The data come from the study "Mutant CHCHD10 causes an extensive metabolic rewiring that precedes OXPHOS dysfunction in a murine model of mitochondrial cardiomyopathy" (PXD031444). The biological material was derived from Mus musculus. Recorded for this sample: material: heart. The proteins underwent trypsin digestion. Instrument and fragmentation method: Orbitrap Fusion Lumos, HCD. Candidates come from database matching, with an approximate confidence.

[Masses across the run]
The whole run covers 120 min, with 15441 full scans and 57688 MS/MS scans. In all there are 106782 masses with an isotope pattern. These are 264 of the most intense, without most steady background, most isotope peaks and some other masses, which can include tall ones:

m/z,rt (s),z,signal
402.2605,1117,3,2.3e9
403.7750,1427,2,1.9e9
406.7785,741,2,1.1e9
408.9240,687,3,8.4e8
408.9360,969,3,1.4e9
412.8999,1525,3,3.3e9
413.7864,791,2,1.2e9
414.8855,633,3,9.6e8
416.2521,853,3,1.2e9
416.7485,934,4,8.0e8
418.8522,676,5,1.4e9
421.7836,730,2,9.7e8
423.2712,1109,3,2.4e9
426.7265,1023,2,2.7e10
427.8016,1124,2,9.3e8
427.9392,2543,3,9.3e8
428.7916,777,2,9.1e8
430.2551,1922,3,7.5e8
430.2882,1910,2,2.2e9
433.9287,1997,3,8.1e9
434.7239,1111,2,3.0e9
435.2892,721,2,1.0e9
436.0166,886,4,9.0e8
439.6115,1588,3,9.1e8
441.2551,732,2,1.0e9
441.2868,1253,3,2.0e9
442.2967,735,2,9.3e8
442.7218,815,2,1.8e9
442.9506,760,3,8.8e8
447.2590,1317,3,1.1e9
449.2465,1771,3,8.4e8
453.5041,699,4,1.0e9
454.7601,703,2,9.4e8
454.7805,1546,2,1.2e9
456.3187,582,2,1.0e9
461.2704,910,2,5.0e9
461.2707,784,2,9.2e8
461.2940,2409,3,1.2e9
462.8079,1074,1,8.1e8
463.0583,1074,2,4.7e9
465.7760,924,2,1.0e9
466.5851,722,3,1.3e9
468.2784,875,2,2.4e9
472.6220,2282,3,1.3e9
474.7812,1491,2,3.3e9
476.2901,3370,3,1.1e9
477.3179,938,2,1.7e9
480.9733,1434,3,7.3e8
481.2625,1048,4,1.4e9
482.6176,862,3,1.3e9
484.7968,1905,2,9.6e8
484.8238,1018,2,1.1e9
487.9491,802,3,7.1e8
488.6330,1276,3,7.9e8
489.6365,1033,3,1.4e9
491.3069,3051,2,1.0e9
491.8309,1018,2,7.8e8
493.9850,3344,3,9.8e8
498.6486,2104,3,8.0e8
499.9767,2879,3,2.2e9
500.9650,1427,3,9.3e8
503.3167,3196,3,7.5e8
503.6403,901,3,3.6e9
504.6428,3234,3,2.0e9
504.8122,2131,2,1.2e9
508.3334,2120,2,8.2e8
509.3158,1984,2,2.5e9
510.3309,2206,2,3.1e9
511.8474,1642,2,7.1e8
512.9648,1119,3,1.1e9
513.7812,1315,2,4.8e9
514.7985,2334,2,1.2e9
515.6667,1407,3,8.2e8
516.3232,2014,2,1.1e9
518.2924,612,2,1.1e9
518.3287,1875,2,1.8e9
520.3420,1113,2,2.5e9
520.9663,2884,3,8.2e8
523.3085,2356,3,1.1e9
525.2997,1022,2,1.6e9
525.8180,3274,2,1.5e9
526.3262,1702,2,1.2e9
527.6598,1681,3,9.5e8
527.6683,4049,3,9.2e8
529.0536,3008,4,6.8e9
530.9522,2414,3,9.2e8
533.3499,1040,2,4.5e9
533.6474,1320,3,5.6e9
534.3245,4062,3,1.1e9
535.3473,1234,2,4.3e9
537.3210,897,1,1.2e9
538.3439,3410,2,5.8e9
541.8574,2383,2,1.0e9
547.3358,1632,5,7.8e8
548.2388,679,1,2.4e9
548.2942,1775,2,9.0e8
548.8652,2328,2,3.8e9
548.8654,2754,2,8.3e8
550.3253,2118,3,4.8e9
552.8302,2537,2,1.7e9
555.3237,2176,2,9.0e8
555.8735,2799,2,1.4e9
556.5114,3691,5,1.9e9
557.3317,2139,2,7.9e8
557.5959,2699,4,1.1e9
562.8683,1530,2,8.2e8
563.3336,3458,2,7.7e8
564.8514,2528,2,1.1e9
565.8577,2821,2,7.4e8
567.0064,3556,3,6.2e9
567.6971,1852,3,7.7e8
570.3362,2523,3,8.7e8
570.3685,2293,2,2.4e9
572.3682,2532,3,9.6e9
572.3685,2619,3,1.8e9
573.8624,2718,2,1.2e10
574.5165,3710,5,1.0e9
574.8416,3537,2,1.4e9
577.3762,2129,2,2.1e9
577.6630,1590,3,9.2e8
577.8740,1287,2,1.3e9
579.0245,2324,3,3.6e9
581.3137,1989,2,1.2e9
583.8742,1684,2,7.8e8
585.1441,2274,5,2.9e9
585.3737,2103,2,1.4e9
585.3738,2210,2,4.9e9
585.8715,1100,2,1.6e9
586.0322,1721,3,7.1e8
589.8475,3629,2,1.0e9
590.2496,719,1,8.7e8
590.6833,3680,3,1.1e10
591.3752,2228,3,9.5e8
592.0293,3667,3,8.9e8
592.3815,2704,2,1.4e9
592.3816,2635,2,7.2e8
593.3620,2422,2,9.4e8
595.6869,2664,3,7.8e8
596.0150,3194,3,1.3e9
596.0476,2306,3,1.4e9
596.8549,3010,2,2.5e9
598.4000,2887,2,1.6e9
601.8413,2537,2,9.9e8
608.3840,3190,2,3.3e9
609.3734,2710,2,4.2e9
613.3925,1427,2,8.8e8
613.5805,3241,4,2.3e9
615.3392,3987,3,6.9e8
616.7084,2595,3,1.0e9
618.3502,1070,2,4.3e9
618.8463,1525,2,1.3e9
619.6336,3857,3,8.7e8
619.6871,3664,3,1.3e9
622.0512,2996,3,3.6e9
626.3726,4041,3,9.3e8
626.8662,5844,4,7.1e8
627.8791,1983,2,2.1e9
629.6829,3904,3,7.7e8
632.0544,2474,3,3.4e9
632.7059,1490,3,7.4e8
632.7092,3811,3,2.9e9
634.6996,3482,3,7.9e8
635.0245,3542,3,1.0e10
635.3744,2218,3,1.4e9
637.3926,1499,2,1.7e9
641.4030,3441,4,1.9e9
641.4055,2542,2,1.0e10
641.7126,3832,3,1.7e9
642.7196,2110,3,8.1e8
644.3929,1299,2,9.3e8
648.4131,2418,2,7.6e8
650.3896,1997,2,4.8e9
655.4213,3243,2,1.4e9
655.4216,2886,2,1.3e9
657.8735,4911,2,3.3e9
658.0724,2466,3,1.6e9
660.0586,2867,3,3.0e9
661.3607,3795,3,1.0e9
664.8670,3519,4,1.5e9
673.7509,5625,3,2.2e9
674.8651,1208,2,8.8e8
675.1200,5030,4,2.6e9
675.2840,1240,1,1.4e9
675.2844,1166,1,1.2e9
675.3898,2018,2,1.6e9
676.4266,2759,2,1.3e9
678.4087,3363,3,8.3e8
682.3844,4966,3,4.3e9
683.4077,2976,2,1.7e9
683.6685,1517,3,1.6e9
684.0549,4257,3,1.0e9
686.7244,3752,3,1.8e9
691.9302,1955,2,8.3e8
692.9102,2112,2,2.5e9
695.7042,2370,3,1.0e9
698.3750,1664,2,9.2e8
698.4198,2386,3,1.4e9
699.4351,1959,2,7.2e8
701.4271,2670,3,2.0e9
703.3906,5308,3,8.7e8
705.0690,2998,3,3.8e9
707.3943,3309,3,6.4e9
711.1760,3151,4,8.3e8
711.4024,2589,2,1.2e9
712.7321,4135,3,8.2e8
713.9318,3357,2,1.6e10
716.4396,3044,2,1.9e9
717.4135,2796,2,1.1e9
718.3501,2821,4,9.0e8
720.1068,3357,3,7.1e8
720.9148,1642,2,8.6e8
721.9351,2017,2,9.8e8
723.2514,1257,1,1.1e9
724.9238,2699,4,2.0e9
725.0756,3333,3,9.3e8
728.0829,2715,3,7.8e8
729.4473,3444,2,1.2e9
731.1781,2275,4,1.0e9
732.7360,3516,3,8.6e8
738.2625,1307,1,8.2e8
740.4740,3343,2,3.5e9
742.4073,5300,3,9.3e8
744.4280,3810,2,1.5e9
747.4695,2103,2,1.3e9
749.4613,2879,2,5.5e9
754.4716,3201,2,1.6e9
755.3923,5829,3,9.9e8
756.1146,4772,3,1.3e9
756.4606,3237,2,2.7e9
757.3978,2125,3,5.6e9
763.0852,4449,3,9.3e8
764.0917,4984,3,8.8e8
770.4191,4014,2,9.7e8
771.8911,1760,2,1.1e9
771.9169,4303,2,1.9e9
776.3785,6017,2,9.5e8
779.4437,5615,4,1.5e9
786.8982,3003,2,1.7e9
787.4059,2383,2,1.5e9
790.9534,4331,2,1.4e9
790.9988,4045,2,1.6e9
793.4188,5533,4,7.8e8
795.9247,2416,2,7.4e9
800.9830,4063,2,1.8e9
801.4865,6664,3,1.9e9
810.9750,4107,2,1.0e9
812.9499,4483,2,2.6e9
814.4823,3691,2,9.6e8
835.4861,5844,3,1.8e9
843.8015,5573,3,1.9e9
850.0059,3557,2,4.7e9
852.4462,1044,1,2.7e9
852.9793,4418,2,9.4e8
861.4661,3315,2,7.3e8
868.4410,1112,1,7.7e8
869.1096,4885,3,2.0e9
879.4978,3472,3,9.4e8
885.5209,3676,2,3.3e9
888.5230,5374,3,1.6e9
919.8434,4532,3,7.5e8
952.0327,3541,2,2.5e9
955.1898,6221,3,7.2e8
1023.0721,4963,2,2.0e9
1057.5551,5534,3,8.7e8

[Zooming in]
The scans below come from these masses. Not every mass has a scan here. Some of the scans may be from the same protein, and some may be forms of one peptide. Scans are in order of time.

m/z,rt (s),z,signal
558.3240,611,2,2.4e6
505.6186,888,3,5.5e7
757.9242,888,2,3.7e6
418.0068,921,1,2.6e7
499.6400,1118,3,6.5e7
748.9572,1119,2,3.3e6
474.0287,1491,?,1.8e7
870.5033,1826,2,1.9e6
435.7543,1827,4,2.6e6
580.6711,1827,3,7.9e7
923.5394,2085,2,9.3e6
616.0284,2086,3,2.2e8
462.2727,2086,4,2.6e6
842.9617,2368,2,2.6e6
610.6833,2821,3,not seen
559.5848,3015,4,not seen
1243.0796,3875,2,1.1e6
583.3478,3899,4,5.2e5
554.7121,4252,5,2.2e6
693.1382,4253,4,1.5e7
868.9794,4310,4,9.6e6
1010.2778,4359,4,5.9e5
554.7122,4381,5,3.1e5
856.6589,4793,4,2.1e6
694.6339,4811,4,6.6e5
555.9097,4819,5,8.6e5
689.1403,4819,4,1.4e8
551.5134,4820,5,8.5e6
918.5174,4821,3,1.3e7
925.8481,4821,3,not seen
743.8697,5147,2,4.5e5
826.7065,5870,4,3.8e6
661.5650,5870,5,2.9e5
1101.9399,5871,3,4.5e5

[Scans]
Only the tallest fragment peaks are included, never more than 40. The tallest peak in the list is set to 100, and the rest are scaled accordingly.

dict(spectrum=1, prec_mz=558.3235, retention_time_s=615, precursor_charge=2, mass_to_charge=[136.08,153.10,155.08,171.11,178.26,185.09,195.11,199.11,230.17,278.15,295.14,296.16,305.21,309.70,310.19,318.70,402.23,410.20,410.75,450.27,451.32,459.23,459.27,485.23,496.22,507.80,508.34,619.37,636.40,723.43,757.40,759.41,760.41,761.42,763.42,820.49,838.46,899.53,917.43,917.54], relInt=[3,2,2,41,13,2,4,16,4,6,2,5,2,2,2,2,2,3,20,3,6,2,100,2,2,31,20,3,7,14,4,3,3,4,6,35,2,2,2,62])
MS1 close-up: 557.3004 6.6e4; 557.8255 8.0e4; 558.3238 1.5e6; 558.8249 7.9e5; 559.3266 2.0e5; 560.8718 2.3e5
Candidates:
#1 TPPPSQGK[+304.2071]: 99%
Protein: Myelin basic protein (Mbp, P04370)
Peak identities: [(451.32, "y(1) +K[+304.2071]"), (508.34, "y(2) +G"), (636.40, "y(3) +Q"), (723.43, "y(4) +S"), (820.49, "y(5) +P"), (410.75, "y(5)^2"), (917.54, "y(6) +P"), (459.27, "y(6)^2"), (507.80, "y(7)^2 +P"), (199.11, "b(2) +TP"), (296.16, "b(3) +P"), (619.37, "y(3)-17"), (402.23, "y(5)-17^2"), (899.53, "y(6)-18"), (450.27, "y(6)-18^2"), (278.15, "b(3)-18"), (171.11, "a(2)"), (185.09, "internal-PS"), (195.11, "internal-PP"), (410.20, "internal-PPSQ"), (305.21, "intact tag")]

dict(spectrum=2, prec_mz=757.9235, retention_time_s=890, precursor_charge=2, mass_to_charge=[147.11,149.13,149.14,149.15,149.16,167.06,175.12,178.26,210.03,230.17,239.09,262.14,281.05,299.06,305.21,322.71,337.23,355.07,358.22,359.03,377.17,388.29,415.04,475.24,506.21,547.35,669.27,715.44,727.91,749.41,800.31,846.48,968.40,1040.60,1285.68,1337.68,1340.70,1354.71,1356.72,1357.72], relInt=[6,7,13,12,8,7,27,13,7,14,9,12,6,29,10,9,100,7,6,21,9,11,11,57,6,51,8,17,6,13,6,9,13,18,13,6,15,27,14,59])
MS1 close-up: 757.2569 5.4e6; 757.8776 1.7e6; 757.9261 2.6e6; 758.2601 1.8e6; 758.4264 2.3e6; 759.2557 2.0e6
Candidates:
#1 [+304.2071]-MK[+304.2071]GDYHR: 90%
Protein: 14-3-3 protein epsilon (Ywhae, P62259)
Peak identities: [(175.12, "y(1) +R"), (475.24, "y(3) +YH"), (1040.60, "b(4)"), (749.41, "p-17^2"), (305.21, "intact tag")]

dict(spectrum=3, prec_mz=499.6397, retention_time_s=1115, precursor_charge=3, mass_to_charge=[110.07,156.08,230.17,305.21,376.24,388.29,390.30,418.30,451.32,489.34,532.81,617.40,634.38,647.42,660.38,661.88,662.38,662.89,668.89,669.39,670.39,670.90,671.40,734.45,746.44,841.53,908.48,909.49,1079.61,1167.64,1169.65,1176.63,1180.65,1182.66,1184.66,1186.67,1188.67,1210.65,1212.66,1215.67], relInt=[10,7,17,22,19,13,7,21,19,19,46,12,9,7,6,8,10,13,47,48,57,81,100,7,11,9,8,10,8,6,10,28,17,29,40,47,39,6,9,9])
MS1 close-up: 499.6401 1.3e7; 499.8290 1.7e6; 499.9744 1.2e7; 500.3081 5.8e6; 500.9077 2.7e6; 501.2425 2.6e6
Candidates:
#1 [+304.2071]-LAQESGRK[+304.2071]: 90%
Protein: Isocitrate dehydrogenase [NAD] subunit gamma 1, mitochondrial (Idh3g, P70404)
Peak identities: [(451.32, "y(1) +K[+304.2071]"), (376.24, "y(4)^2 +SGR"), (1079.61, "y(7) +AQE"), (418.30, "b(1) +[+304.2071]-L"), (489.34, "b(2) +A"), (617.40, "b(3) +Q"), (746.44, "b(4) +E"), (647.42, "y(3)-17"), (734.45, "y(4)-17"), (390.30, "a(1)"), (305.21, "intact tag")]

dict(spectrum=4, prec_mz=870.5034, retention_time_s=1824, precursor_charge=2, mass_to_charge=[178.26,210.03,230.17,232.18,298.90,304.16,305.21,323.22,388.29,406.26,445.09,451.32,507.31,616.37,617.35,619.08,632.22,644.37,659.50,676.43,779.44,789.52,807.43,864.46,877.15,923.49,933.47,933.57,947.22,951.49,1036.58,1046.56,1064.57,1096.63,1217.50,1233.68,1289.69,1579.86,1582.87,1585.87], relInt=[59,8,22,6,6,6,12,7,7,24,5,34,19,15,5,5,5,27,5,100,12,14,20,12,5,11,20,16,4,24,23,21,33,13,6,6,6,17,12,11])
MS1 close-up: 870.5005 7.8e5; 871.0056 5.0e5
Candidates:
#1 [+304.2071]-TTHYGSLPQK[+304.2071]: 99%
Protein: Myelin basic protein (Mbp, P04370)
Peak identities: [(451.32, "y(1) +K[+304.2071]"), (676.43, "y(3) +PQ"), (789.52, "y(4) +L"), (933.57, "y(6) +GS"), (1096.63, "y(7) +Y"), (1233.68, "y(8) +H"), (617.35, "y(8)^2"), (406.26, "b(1) +[+304.2071]-T"), (507.31, "b(2) +T"), (644.37, "b(3) +H"), (807.43, "b(4) +Y"), (864.46, "b(5) +G"), (951.49, "b(6) +S"), (1064.57, "b(7) +L"), (1289.69, "b(9) +PQ"), (933.47, "b(6)-18"), (1046.56, "b(7)-18"), (616.37, "a(3)"), (779.44, "a(4)"), (923.49, "a(6)"), (1036.58, "a(7)"), (305.21, "intact tag")]

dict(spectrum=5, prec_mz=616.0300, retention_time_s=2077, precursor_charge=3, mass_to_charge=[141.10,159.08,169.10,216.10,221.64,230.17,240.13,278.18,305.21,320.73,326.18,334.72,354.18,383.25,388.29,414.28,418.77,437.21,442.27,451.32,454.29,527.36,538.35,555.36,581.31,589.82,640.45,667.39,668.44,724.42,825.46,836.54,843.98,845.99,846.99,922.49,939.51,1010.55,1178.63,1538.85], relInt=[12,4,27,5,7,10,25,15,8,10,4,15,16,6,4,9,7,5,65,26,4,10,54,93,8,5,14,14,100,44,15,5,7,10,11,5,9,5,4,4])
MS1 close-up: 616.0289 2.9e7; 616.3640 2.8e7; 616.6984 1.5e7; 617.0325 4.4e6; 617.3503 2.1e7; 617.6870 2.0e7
Candidates:
#1 [+304.2071]-HLIPAANTGESK[+304.2071]: 99%
Protein: 14-3-3 protein epsilon (Ywhae, P62259)
Peak identities: [(451.32, "y(1) +K[+304.2071]"), (538.35, "y(2) +S"), (667.39, "y(3) +E"), (724.42, "y(4) +G"), (825.46, "y(5) +T"), (939.51, "y(6) +N"), (1010.55, "y(7) +A"), (1178.63, "y(9) +PA"), (589.82, "y(9)^2"), (442.27, "b(1) +[+304.2071]-H"), (221.64, "b(1)^2"), (555.36, "b(2) +L"), (278.18, "b(2)^2"), (668.44, "b(3) +I"), (334.72, "b(3)^2"), (383.25, "b(4)^2 +P"), (836.54, "b(5) +A"), (418.77, "b(5)^2"), (454.29, "b(6)^2 +A"), (922.49, "y(6)-17"), (581.31, "y(9)-17^2"), (414.28, "a(1)"), (527.36, "a(2)"), (640.45, "a(3)"), (141.10, "internal-PA-28"), (159.08, "internal-TG"), (169.10, "internal-PA"), (216.10, "internal-NT"), (240.13, "internal-PAA"), (354.18, "internal-PAAN"), (305.21, "intact tag")]

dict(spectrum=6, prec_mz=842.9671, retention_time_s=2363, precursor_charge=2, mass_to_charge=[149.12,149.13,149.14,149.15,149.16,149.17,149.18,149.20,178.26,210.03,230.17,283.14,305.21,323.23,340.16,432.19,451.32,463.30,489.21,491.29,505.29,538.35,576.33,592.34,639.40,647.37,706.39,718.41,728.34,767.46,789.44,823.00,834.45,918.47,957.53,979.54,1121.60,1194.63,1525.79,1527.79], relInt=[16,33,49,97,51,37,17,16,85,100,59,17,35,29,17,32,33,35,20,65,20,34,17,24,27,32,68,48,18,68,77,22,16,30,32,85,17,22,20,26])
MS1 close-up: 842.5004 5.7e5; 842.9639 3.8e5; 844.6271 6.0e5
Candidates:
#1 [+304.2071]-WTNPDGATSK[+304.2071]: 90%
Protein: Tensin-2 (Tns2, Q8CGB6)
Peak identities: [(451.32, "y(1) +K[+304.2071]"), (538.35, "y(2) +S"), (639.40, "y(3) +T"), (767.46, "y(5) +GA"), (979.54, "y(7) +PD"), (1194.63, "y(9) +TN"), (491.29, "b(1) +[+304.2071]-W"), (592.34, "b(2) +T"), (706.39, "b(3) +N"), (918.47, "b(5) +PD"), (463.30, "a(1)"), (834.45, "p-17^2"), (305.21, "intact tag")]

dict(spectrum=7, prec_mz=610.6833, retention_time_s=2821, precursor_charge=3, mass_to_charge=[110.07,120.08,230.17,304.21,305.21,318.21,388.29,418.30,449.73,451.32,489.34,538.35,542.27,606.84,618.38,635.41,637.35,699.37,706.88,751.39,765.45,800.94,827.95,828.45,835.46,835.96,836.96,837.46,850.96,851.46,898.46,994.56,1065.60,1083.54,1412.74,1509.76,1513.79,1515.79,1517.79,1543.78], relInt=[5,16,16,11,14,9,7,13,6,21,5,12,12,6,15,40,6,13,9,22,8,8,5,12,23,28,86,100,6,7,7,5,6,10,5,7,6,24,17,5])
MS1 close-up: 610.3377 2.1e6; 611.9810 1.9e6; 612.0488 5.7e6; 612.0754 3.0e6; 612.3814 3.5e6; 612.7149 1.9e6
Candidates:
#1 [+304.2071]-LAEFATGNDRK[+304.2071]: 99%
Protein: 14-3-3 protein epsilon (Ywhae, P62259)
Peak identities: [(451.32, "y(1) +K[+304.2071]"), (304.21, "y(2)^2 +R"), (1065.60, "y(7)"), (606.84, "y(8)^2 +F"), (1412.74, "y(10) +AE"), (706.88, "y(10)^2"), (418.30, "b(1) +[+304.2071]-L"), (489.34, "b(2) +A"), (618.38, "b(3) +E"), (765.45, "b(4) +F"), (994.56, "b(7) +ATG"), (120.08, "F immonium"), (305.21, "intact tag")]

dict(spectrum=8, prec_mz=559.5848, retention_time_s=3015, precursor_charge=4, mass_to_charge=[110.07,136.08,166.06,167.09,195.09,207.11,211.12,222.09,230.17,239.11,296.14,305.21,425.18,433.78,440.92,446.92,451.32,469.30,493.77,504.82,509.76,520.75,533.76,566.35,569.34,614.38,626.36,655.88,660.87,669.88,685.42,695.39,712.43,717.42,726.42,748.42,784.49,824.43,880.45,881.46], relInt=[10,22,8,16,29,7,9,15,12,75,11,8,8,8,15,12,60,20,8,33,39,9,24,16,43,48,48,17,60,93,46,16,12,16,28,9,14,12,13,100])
Candidates:
#1 [+304.2071]-K[+304.2071]EAAENSLVAYK[+304.2071]: 99%
Protein: 14-3-3 protein epsilon (Ywhae, P62259)
Peak identities: [(451.32, "y(1) +K[+304.2071]"), (614.38, "y(2) +Y"), (685.42, "y(3) +A"), (784.49, "y(4) +V"), (433.78, "b(2)^2 +[+304.2071]-K[+304.2071]E"), (469.30, "b(3)^2 +A"), (504.82, "b(4)^2 +A"), (569.34, "b(5)^2 +E"), (626.36, "b(6)^2 +N"), (669.88, "b(7)^2 +S"), (726.42, "b(8)^2 +L"), (660.87, "b(7)-18^2"), (717.42, "b(8)-18^2"), (136.08, "Y immonium"), (305.21, "intact tag")]

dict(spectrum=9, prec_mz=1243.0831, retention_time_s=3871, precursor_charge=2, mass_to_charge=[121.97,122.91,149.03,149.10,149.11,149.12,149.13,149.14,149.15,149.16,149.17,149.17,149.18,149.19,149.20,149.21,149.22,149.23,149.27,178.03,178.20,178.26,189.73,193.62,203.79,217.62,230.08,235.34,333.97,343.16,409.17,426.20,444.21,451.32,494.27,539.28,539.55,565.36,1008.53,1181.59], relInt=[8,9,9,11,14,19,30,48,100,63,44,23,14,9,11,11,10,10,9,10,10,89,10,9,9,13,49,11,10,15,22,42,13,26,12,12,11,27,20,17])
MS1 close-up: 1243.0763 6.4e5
Candidates:
#1 DNLTLWTSDMQGDGEEQNK[+304.2071]: 90%
Protein: 14-3-3 protein epsilon (Ywhae, P62259)
Peak identities: [(451.32, "y(1) +K[+304.2071]"), (565.36, "y(2) +N"), (1008.53, "y(6)"), (230.08, "b(2) +DN"), (343.16, "b(3) +L"), (444.21, "b(4) +T"), (426.20, "b(4)-18"), (539.28, "b(5)-18")]

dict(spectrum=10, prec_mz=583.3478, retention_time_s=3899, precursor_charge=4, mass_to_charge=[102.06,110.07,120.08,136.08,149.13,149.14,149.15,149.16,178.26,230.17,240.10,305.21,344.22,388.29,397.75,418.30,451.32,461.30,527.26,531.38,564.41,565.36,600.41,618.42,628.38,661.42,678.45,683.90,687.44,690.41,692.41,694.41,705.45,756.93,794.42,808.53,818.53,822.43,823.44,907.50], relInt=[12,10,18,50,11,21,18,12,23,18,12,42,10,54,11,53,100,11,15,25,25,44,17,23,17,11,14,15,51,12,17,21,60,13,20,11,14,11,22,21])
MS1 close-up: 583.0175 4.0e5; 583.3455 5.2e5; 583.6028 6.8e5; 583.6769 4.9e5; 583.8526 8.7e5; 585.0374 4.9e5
Candidates:
#1 [+304.2071]-IISSIEQK[+304.2071]EENK[+304.2071]: 99%
Protein: 14-3-3 protein epsilon (Ywhae, P62259)
Peak identities: [(451.32, "y(1) +K[+304.2071]"), (565.36, "y(2) +N"), (694.41, "y(3) +E"), (823.44, "y(4) +E"), (628.38, "y(5)^2 +K[+304.2071]"), (692.41, "y(6)^2 +Q"), (756.93, "y(7)^2 +E"), (418.30, "b(1) +[+304.2071]-I"), (531.38, "b(2) +I"), (618.42, "b(3) +S"), (705.45, "b(4) +S"), (818.53, "b(5) +I"), (683.90, "y(6)-17^2"), (600.41, "b(3)-18"), (687.44, "b(4)-18"), (690.41, "internal-EQK[+304.2071]"), (102.06, "E immonium"), (305.21, "intact tag")]

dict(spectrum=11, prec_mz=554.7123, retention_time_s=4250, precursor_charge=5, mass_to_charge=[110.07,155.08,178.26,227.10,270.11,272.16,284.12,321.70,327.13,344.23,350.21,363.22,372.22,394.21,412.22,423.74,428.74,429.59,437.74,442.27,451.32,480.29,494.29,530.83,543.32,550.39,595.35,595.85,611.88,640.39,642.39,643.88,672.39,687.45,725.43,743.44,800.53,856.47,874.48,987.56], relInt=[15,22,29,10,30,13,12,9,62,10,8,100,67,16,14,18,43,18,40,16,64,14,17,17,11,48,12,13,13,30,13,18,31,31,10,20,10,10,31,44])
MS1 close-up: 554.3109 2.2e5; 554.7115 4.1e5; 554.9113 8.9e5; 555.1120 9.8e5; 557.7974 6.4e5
Candidates:
#1 [+304.2071]-HTVTMIPGDGIGPELM[+15.9949]LHVK[+304.2071]: 99%
Protein: Isocitrate dehydrogenase [NAD] subunit gamma 1, mitochondrial (Idh3g, P70404)
Peak identities: [(451.32, "y(1) +K[+304.2071]"), (550.39, "y(2) +V"), (687.45, "y(3) +H"), (344.23, "y(3)^2"), (800.53, "y(4) +L"), (530.83, "y(6)^2 +LM[+15.9949]"), (595.35, "y(7)^2 +E"), (643.88, "y(8)^2 +P"), (429.59, "y(8)^3"), (672.39, "y(9)^2 +G"), (442.27, "b(1) +[+304.2071]-H"), (543.32, "b(2) +T"), (272.16, "b(2)^2"), (642.39, "b(3) +V"), (321.70, "b(3)^2"), (743.44, "b(4) +T"), (372.22, "b(4)^2"), (874.48, "b(5) +M"), (437.74, "b(5)^2"), (987.56, "b(6) +I"), (494.29, "b(6)^2"), (611.88, "y(8)-64^2"), (640.39, "y(9)-64^2"), (725.43, "b(4)-18"), (363.22, "b(4)-18^2"), (856.47, "b(5)-18"), (428.74, "b(5)-18^2"), (155.08, "internal-PG"), (227.10, "internal-PE"), (270.11, "internal-PGD"), (284.12, "internal-GPE"), (327.13, "internal-PGDG"), (110.07, "H immonium"), (595.85, "y(7)^2 iso1")]

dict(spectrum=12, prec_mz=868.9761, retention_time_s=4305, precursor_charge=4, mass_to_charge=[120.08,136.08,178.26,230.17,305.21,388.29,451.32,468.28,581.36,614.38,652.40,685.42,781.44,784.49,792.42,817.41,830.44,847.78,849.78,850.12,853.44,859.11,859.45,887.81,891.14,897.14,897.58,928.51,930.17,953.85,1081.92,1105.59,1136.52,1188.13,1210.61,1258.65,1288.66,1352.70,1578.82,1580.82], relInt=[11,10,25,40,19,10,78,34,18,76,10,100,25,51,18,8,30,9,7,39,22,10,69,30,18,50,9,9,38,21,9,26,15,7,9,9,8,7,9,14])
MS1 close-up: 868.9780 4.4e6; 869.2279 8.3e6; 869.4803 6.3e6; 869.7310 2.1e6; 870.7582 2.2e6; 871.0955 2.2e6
Relative to scan 8, this peptide measures about 1237.57 Da heavier. Shared peaks include scan 8's y(1), y(2), y(3) and y(4). Shifted by that mass, divided by the ion's charge: that scan's b(5)^2 to 1188.13 (b(16)^2 here), b(7)^2 to 1288.66 (b(18)^2 here).
Candidates:
#1 [+304.2071]-YLAEFATGNDRK[+304.2071]EAAENSLVAYK[+304.2071]: 99%
Protein: 14-3-3 protein epsilon (Ywhae, P62259)
Peak identities: [(451.32, "y(1) +K[+304.2071]"), (614.38, "y(2) +Y"), (685.42, "y(3) +A"), (784.49, "y(4) +V"), (897.58, "y(5) +L"), (468.28, "b(1) +[+304.2071]-Y"), (581.36, "b(2) +L"), (652.40, "b(3) +A"), (781.44, "b(4) +E"), (928.51, "b(5) +F"), (1188.13, "b(16)^2"), (792.42, "b(16)^3"), (830.44, "b(17)^3 +N"), (1288.66, "b(18)^2 +S"), (859.45, "b(18)^3"), (897.14, "b(19)^3 +L"), (930.17, "b(20)^3 +V"), (953.85, "b(21)^3 +A"), (120.08, "F immonium"), (136.08, "Y immonium"), (305.21, "intact tag")]

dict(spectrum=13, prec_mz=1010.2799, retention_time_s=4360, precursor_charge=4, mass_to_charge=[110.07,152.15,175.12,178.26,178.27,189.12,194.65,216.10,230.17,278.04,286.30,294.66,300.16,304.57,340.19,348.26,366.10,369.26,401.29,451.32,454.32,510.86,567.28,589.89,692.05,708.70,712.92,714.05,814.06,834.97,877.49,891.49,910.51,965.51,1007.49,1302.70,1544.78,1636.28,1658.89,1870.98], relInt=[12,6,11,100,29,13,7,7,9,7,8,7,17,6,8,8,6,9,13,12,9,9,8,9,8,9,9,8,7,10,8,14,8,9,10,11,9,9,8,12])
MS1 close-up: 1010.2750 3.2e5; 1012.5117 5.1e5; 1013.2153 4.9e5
Candidates:
#1 [+304.2071]-K[+304.2071]AVLASMDNENM[+15.9949]HTPDIGGQGTTSQAIQDIIR selected as M+2: 60%
#2 [+304.2071]-K[+304.2071]AVLASMDNENMH[+15.9949]TPDIGGQGTTSQAIQDIIR selected as M+2: 15%
#3 [+304.2071]-K[+304.2071]AVLASMDNENMHTP[+15.9949]DIGGQGTTSQAIQDIIR selected as M+2: 10%
#4 none of these: 15%
The fragments leave the site open.
Protein: Isocitrate dehydrogenase [NAD] subunit gamma 1, mitochondrial (Idh3g, P70404)
Peak identities under the best match: [(175.12, "y(1) +R"), (401.29, "y(3) +II"), (1302.70, "y(12)"), (369.26, "b(1)^2 +[+304.2071]-K[+304.2071]"), (454.32, "b(3)^2 +AV"), (510.86, "b(4)^2 +L"), (589.89, "b(6)^2 +AS"), (712.92, "b(8)^2 +MD"), (891.49, "b(11)^2 +NEN"), (110.07, "H immonium")]

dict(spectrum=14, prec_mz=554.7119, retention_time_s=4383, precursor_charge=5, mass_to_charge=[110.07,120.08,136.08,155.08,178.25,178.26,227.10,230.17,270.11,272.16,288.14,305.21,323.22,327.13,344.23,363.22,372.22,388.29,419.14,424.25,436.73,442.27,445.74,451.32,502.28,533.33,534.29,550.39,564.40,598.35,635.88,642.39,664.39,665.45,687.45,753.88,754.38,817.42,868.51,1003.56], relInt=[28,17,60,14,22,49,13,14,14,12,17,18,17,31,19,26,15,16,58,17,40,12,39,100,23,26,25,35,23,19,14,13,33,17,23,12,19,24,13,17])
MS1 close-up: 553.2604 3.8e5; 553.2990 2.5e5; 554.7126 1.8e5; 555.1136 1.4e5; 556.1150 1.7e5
Same precursor as scan 11, but 2 min later. A modification may sit on another residue here, which would move the fragments between the two sites. Recurring here: scan 11's b(1), b(2)^2, b(3), b(4)^2, y(1), y(2), y(3) and y(3)^2.
Candidates:
#1 [+304.2071]-HTVTM[+15.9949]IPGDGIGPELMLHVK[+304.2071]: 99%
Protein: Isocitrate dehydrogenase [NAD] subunit gamma 1, mitochondrial (Idh3g, P70404)
Peak identities: [(451.32, "y(1) +K[+304.2071]"), (550.39, "y(2) +V"), (687.45, "y(3) +H"), (344.23, "y(3)^2"), (635.88, "y(8)^2"), (424.25, "y(8)^3"), (664.39, "y(9)^2 +G"), (442.27, "b(1) +[+304.2071]-H"), (272.16, "b(2)^2 +T"), (642.39, "b(3) +V"), (372.22, "b(4)^2 +T"), (445.74, "b(5)^2 +M[+15.9949]"), (1003.56, "b(6) +I"), (502.28, "b(6)^2"), (363.22, "b(4)-18^2"), (436.73, "b(5)-18^2"), (155.08, "internal-PG"), (227.10, "internal-PE"), (270.11, "internal-PGD"), (327.13, "internal-PGDG"), (110.07, "H immonium"), (305.21, "intact tag")]

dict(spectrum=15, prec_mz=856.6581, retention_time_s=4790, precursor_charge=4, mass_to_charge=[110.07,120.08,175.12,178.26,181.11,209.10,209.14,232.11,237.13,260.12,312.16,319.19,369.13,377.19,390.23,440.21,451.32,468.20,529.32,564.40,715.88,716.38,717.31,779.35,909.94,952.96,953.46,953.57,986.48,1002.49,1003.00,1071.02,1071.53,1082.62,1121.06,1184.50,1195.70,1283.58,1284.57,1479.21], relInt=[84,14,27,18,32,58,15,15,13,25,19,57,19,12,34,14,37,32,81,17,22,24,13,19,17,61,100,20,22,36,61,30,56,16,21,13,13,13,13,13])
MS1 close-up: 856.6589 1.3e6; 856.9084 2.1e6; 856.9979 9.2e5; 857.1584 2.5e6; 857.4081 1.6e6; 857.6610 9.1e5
Candidates:
#1 HAC[+57.0215]VPVDFEEVHVSSNADEEDIRNAIMAIR: 90%
Protein: Isocitrate dehydrogenase [NAD] subunit gamma 1, mitochondrial (Idh3g, P70404)
Peak identities: [(175.12, "y(1) +R"), (529.32, "y(9)^2"), (715.88, "y(12)^2 +EED"), (952.96, "y(17)^2"), (1002.49, "y(18)^2 +V"), (1071.02, "y(19)^2 +H"), (209.10, "b(2) +HA"), (369.13, "b(3) +C[+57.0215]"), (468.20, "b(4) +V"), (779.35, "b(7) +PVD"), (1184.50, "b(10) +FEE"), (1283.58, "b(11) +V"), (181.11, "a(2)"), (440.21, "a(4)"), (209.14, "internal-VH-28"), (237.13, "internal-VH"), (312.16, "internal-PVD"), (717.31, "internal-PVDFEE"), (110.07, "H immonium"), (120.08, "F immonium"), (716.38, "y(12)^2 iso1"), (953.46, "y(17)^2 iso1"), (1003.00, "y(18)^2 iso1"), (1071.53, "y(19)^2 iso1"), (1284.57, "b(11) iso1")]

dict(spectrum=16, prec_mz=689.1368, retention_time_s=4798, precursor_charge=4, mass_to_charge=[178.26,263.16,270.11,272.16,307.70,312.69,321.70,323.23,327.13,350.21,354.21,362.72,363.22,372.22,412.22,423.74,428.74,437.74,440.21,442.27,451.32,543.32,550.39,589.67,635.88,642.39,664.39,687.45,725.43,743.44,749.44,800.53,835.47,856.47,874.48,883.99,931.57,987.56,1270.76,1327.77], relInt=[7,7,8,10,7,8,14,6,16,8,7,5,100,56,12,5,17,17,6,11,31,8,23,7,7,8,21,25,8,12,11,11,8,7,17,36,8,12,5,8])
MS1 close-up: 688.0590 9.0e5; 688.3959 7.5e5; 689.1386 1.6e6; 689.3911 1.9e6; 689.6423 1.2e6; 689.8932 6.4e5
Compared with scan 14, this peptide measures about 16.01 Da lighter. Recurring here: scan 14's b(2)^2, b(3), b(4)^2, y(1), y(2), y(3), y(8)^2 and y(9)^2. Moved by the same mass, divided by the ion's charge: that scan's b(5)^2 to 437.74, b(6) to 987.56.
Candidates:
#1 [+304.2071]-HTVTMIPGDGIGPELMLHVK[+304.2071]: 99%
Protein: Isocitrate dehydrogenase [NAD] subunit gamma 1, mitochondrial (Idh3g, P70404)
Peak identities: [(451.32, "y(1) +K[+304.2071]"), (550.39, "y(2) +V"), (687.45, "y(3) +H"), (800.53, "y(4) +L"), (931.57, "y(5) +M"), (1270.76, "y(8) +PEL"), (635.88, "y(8)^2"), (1327.77, "y(9) +G"), (664.39, "y(9)^2"), (749.44, "y(11)^2 +GI"), (835.47, "y(13)^2 +GD"), (883.99, "y(14)^2 +P"), (589.67, "y(14)^3"), (442.27, "b(1) +[+304.2071]-H"), (543.32, "b(2) +T"), (272.16, "b(2)^2"), (642.39, "b(3) +V"), (321.70, "b(3)^2"), (743.44, "b(4) +T"), (372.22, "b(4)^2"), (874.48, "b(5) +M"), (437.74, "b(5)^2"), (987.56, "b(6) +I"), (263.16, "b(2)-18^2"), (312.69, "b(3)-18^2"), (725.43, "b(4)-18"), (363.22, "b(4)-18^2"), (856.47, "b(5)-18"), (428.74, "b(5)-18^2"), (270.11, "internal-PGD"), (327.13, "internal-PGDG"), (440.21, "internal-PGDGI")]

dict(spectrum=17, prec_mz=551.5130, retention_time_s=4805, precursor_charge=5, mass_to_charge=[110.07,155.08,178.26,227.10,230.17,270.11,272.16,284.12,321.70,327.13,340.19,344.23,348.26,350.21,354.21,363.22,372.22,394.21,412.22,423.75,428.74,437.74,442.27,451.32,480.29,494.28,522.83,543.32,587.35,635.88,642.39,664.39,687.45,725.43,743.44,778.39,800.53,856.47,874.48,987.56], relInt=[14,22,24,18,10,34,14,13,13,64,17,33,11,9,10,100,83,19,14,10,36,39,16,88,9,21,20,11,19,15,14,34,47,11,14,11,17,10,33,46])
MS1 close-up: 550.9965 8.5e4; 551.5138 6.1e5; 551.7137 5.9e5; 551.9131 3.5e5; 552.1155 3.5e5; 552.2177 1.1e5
The same neutral mass as scan 16, at another charge and at about the same time. Shared peaks include that scan's b(5), b(5)^2, b(6), y(1), y(3), y(4), y(8)^2 and y(9)^2.
Candidates:
#1 [+304.2071]-HTVTMIPGDGIGPELMLHVK[+304.2071]: 99%
Protein: Isocitrate dehydrogenase [NAD] subunit gamma 1, mitochondrial (Idh3g, P70404)
Peak identities: [(451.32, "y(1) +K[+304.2071]"), (687.45, "y(3) +HV"), (344.23, "y(3)^2"), (800.53, "y(4) +L"), (522.83, "y(6)^2 +LM"), (587.35, "y(7)^2 +E"), (635.88, "y(8)^2 +P"), (664.39, "y(9)^2 +G"), (442.27, "b(1) +[+304.2071]-H"), (543.32, "b(2) +T"), (272.16, "b(2)^2"), (642.39, "b(3) +V"), (321.70, "b(3)^2"), (743.44, "b(4) +T"), (372.22, "b(4)^2"), (874.48, "b(5) +M"), (437.74, "b(5)^2"), (987.56, "b(6) +I"), (494.28, "b(6)^2"), (725.43, "b(4)-18"), (363.22, "b(4)-18^2"), (856.47, "b(5)-18"), (428.74, "b(5)-18^2"), (155.08, "internal-PG"), (227.10, "internal-PE"), (270.11, "internal-PGD"), (284.12, "internal-GPE"), (327.13, "internal-PGDG"), (340.19, "internal-PEL"), (110.07, "H immonium")]

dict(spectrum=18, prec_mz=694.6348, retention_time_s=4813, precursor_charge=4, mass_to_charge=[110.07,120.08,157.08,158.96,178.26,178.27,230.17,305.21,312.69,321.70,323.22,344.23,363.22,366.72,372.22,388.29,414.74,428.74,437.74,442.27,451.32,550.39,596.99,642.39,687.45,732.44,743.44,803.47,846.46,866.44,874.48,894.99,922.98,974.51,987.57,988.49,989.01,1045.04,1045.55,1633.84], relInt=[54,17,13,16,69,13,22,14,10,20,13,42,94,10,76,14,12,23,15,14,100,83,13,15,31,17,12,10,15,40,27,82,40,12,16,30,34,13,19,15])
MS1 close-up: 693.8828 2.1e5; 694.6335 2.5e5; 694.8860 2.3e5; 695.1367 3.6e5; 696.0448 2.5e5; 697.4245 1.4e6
Against scan 17, the neutral mass is about 21.98 Da heavier. Shared peaks include scan 17's b(4), b(4)^2, b(5), b(5)^2, b(6), y(1), y(3) and y(3)^2.
Candidates:
#1 [+304.2071]-HTVTMIPGDGIGPELMLHVK[+304.2071] + a sodium ion in place of a proton (+21.982 Da) (site open): 90%
Protein: Isocitrate dehydrogenase [NAD] subunit gamma 1, mitochondrial (Idh3g, P70404)
Peak identities: [(451.32, "y(1) +K[+304.2071]"), (550.39, "y(2) +V"), (687.45, "y(3) +H"), (344.23, "y(3)^2"), (846.46, "y(13)^2"), (894.99, "y(14)^2 +P"), (596.99, "y(14)^3"), (442.27, "b(1) +[+304.2071]-H"), (642.39, "b(3) +TV"), (321.70, "b(3)^2"), (743.44, "b(4) +T"), (372.22, "b(4)^2"), (874.48, "b(5) +M"), (437.74, "b(5)^2"), (987.57, "b(6) +I"), (866.44, "b(14)^2"), (922.98, "b(15)^2 +L"), (1045.04, "b(17)^2 +ML"), (312.69, "b(3)-18^2"), (363.22, "b(4)-18^2"), (428.74, "b(5)-18^2"), (110.07, "H immonium"), (305.21, "intact tag"), (1045.55, "b(17)^2 iso1")]

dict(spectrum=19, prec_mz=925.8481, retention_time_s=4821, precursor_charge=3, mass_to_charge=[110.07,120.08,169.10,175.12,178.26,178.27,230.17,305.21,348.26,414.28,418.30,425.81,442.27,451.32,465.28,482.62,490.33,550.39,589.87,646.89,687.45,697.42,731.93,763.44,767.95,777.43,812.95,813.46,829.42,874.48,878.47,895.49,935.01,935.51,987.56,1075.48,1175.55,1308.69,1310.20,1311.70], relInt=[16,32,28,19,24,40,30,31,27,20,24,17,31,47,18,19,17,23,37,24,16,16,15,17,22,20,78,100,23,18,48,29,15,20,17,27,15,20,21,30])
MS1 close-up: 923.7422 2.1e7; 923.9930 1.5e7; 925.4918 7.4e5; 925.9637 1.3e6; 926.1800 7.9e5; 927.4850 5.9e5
Candidates:
#1 [+304.2071]-HTVTMIPGDGIGPELMLHVK[+304.2071] with a sodium ion in place of a proton (+21.982 Da) (unlocalised): 40%
#2 none of these: 60%
Protein: Isocitrate dehydrogenase [NAD] subunit gamma 1, mitochondrial (Idh3g, P70404), if the peptide is right
Peak identities: [(451.32, "y(1) +K[+304.2071]"), (550.39, "y(2) +V"), (687.45, "y(3) +H"), (731.93, "y(10)^2"), (442.27, "b(1) +[+304.2071]-H"), (874.48, "b(5)"), (987.56, "b(6) +I"), (414.28, "a(1)"), (110.07, "H immonium"), (305.21, "intact tag")]

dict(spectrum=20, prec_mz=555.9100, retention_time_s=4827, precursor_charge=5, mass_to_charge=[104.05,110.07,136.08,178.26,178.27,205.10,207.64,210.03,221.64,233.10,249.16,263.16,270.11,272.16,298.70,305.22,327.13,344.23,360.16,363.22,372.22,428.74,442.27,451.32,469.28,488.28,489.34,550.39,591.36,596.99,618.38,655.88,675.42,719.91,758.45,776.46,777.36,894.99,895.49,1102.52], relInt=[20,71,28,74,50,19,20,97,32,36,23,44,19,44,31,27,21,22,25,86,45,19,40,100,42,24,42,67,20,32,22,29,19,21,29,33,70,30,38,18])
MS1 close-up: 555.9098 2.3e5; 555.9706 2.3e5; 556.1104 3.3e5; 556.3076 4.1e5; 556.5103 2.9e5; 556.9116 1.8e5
Candidates:
#1 [+304.2071]-HTVTMIPGDGIGPELMLHVK[+304.2071] with a sodium ion in place of a proton (+21.982 Da); the site is not settled: 40%
#2 none of these: 60%
Protein: Isocitrate dehydrogenase [NAD] subunit gamma 1, mitochondrial (Idh3g, P70404), if the peptide is right
Peak identities: [(451.32, "y(1) +K[+304.2071]"), (550.39, "y(2) +V"), (344.23, "y(3)^2 +H"), (488.28, "y(10)^3"), (894.99, "y(14)^2"), (596.99, "y(14)^3"), (442.27, "b(1) +[+304.2071]-H"), (221.64, "b(1)^2"), (272.16, "b(2)^2 +T"), (372.22, "b(4)^2 +VT"), (263.16, "b(2)-18^2"), (363.22, "b(4)-18^2"), (428.74, "b(5)-18^2"), (205.10, "internal-TM-28"), (233.10, "internal-TM"), (270.11, "internal-PGD"), (327.13, "internal-PGDG"), (104.05, "M immonium"), (110.07, "H immonium"), (305.22, "intact tag"), (895.49, "y(14)^2 iso1")]

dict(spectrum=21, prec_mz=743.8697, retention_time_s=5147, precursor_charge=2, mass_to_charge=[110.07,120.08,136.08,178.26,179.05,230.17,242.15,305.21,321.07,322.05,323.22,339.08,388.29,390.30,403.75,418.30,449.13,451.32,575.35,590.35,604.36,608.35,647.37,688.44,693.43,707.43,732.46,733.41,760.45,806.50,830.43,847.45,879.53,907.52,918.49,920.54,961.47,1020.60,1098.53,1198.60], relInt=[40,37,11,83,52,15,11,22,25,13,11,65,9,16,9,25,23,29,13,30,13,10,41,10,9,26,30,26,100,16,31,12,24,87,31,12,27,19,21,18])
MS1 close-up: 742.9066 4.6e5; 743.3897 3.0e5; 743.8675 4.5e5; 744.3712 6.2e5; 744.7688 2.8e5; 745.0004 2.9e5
Candidates:
#1 [+304.2071]-LGDGLFLQC[+57.0215]C[+57.0215]: 99%
Protein: Isocitrate dehydrogenase [NAD] subunit gamma 1, mitochondrial (Idh3g, P70404) (or a close relative)
Peak identities: [(179.05, "y(1) +C[+57.0215]"), (339.08, "y(2) +C[+57.0215]"), (418.30, "b(1) +[+304.2071]-L"), (590.35, "b(3) +GD"), (647.37, "b(4) +G"), (760.45, "b(5) +L"), (907.52, "b(6) +F"), (1020.60, "b(7) +L"), (321.07, "y(2)-18"), (449.13, "y(3)-18"), (390.30, "a(1)"), (732.46, "a(5)"), (879.53, "a(6)"), (242.15, "internal-LQ"), (120.08, "F immonium"), (305.21, "intact tag")]

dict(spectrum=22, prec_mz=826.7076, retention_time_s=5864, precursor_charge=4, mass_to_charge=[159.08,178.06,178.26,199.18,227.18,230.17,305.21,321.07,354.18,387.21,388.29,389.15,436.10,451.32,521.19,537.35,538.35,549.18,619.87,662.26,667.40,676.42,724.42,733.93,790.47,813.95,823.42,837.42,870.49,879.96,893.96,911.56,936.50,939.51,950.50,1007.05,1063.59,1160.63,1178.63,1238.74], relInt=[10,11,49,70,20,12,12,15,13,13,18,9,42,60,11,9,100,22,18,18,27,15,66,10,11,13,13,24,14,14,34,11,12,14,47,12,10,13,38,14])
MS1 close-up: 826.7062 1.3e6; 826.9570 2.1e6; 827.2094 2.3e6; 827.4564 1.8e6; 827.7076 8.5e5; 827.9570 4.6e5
Relative to scan 5, the neutral mass is about 1457.73 Da heavier. Shared peaks include scan 5's y(1), y(2), y(3), y(4), y(6) and y(9). Shifted by that mass, divided by the ion's charge: that scan's b(1)^2 to 950.50 (b(13)^2 here), b(2)^2 to 1007.05 (b(14)^2 here), b(3)^2 to 1063.59 (b(15)^2 here).
Candidates:
#1 LIC[+57.0215]C[+57.0215]DILDVLDK[+304.2071]HLIPAANTGESK[+304.2071]: 90%
Protein: 14-3-3 protein epsilon (Ywhae, P62259)
Peak identities: [(451.32, "y(1) +K[+304.2071]"), (538.35, "y(2) +S"), (667.40, "y(3) +E"), (724.42, "y(4) +G"), (939.51, "y(6) +NT"), (1178.63, "y(9) +PAA"), (227.18, "b(2) +LI"), (387.21, "b(3) +C[+57.0215]"), (662.26, "b(5) +C[+57.0215]D"), (950.50, "b(13)^2"), (1007.05, "b(14)^2 +L"), (1063.59, "b(15)^2 +I"), (1160.63, "y(9)-18"), (199.18, "a(2)"), (159.08, "internal-TG"), (321.07, "internal-C[+57.0215]C[+57.0215]"), (354.18, "internal-PAAN"), (389.15, "internal-C[+57.0215]DI"), (436.10, "internal-C[+57.0215]C[+57.0215]D"), (549.18, "internal-IC[+57.0215]C[+57.0215]D"), (305.21, "intact tag")]

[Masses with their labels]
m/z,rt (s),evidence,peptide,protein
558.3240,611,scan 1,TPPPSQGK[+304.2071],Mbp
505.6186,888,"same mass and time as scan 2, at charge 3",[+304.2071]-MK[+304.2071]GDYHR,Ywhae
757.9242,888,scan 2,[+304.2071]-MK[+304.2071]GDYHR,Ywhae
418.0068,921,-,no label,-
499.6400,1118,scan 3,[+304.2071]-LAQESGRK[+304.2071],Idh3g
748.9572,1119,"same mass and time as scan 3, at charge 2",[+304.2071]-LAQESGRK[+304.2071],Idh3g
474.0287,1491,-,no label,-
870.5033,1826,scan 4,[+304.2071]-TTHYGSLPQK[+304.2071],Mbp
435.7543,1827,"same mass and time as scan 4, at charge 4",[+304.2071]-TTHYGSLPQK[+304.2071],Mbp
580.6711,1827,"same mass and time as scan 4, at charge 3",[+304.2071]-TTHYGSLPQK[+304.2071],Mbp
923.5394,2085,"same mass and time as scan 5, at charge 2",[+304.2071]-HLIPAANTGESK[+304.2071],Ywhae
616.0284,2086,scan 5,[+304.2071]-HLIPAANTGESK[+304.2071],Ywhae
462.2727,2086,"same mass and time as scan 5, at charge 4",[+304.2071]-HLIPAANTGESK[+304.2071],Ywhae
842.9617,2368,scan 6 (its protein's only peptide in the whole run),[+304.2071]-WTNPDGATSK[+304.2071],Tns2 (rests on one peptide)
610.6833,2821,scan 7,[+304.2071]-LAEFATGNDRK[+304.2071],Ywhae
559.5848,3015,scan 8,[+304.2071]-K[+304.2071]EAAENSLVAYK[+304.2071],Ywhae
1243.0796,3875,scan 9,DNLTLWTSDMQGDGEEQNK[+304.2071],Ywhae
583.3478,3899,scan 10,[+304.2071]-IISSIEQK[+304.2071]EENK[+304.2071],Ywhae
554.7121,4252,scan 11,[+304.2071]-HTVTMIPGDGIGPELM[+15.9949]LHVK[+304.2071],Idh3g
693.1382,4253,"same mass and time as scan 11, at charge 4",[+304.2071]-HTVTMIPGDGIGPELM[+15.9949]LHVK[+304.2071],Idh3g
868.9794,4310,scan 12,[+304.2071]-YLAEFATGNDRK[+304.2071]EAAENSLVAYK[+304.2071],Ywhae
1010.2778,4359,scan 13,[+304.2071]-K[+304.2071]AVLASMDNENM[+15.9949]HTPDIGGQGTTSQAIQDIIR selected as M+2 (site uncertain),Idh3g
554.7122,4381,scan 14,[+304.2071]-HTVTM[+15.9949]IPGDGIGPELMLHVK[+304.2071],Idh3g
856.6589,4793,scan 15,HAC[+57.0215]VPVDFEEVHVSSNADEEDIRNAIMAIR,Idh3g
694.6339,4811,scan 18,[+304.2071]-HTVTMIPGDGIGPELMLHVK[+304.2071] with a sodium ion in place of a proton (+21.982 Da); the site is not settled,Idh3g
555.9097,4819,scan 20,"[+304.2071]-HTVTMIPGDGIGPELMLHVK[+304.2071], carrying a sodium ion in place of a proton (+21.982 Da) at an undetermined site (only a guess)","Idh3g, if the peptide is right"
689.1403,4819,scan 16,[+304.2071]-HTVTMIPGDGIGPELMLHVK[+304.2071],Idh3g
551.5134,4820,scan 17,[+304.2071]-HTVTMIPGDGIGPELMLHVK[+304.2071],Idh3g
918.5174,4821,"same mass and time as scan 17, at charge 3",[+304.2071]-HTVTMIPGDGIGPELMLHVK[+304.2071],Idh3g
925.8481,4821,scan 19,"[+304.2071]-HTVTMIPGDGIGPELMLHVK[+304.2071] plus a sodium ion in place of a proton (+21.982 Da), site not determined (only a guess)","Idh3g, if the peptide is right"
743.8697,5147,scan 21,[+304.2071]-LGDGLFLQC[+57.0215]C[+57.0215],Idh3g (or a close relative)
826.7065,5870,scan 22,LIC[+57.0215]C[+57.0215]DILDVLDK[+304.2071]HLIPAANTGESK[+304.2071],Ywhae
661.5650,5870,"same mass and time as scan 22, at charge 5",LIC[+57.0215]C[+57.0215]DILDVLDK[+304.2071]HLIPAANTGESK[+304.2071],Ywhae
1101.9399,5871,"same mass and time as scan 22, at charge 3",LIC[+57.0215]C[+57.0215]DILDVLDK[+304.2071]HLIPAANTGESK[+304.2071],Ywhae

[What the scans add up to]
- Scans 1 and 4: 2 peptides of Myelin basic protein (Mbp, P04370). These scans cover residues 196-205 and 229-236 of its 250 residues.
- Scans 2, 5, 7, 8, 9, 10, 12 and 22: 8 peptides of 14-3-3 protein epsilon (Ywhae, P62259). These scans cover residues 62-73, 95-118, 124-153 and 226-244 of its 255 residues.
- Scans 3, 11, 13, 14, 15, 16, 17, 18 and 21: 5 peptides of Isocitrate dehydrogenase [NAD] subunit gamma 1, mitochondrial (Idh3g, P70404). These scans cover residues 55-74, 79-108, 207-214, 227-236 and 350-381 of its 393 residues. 1 of the peptides could also come from a close relative. Scans 19 and 20 may belong here too.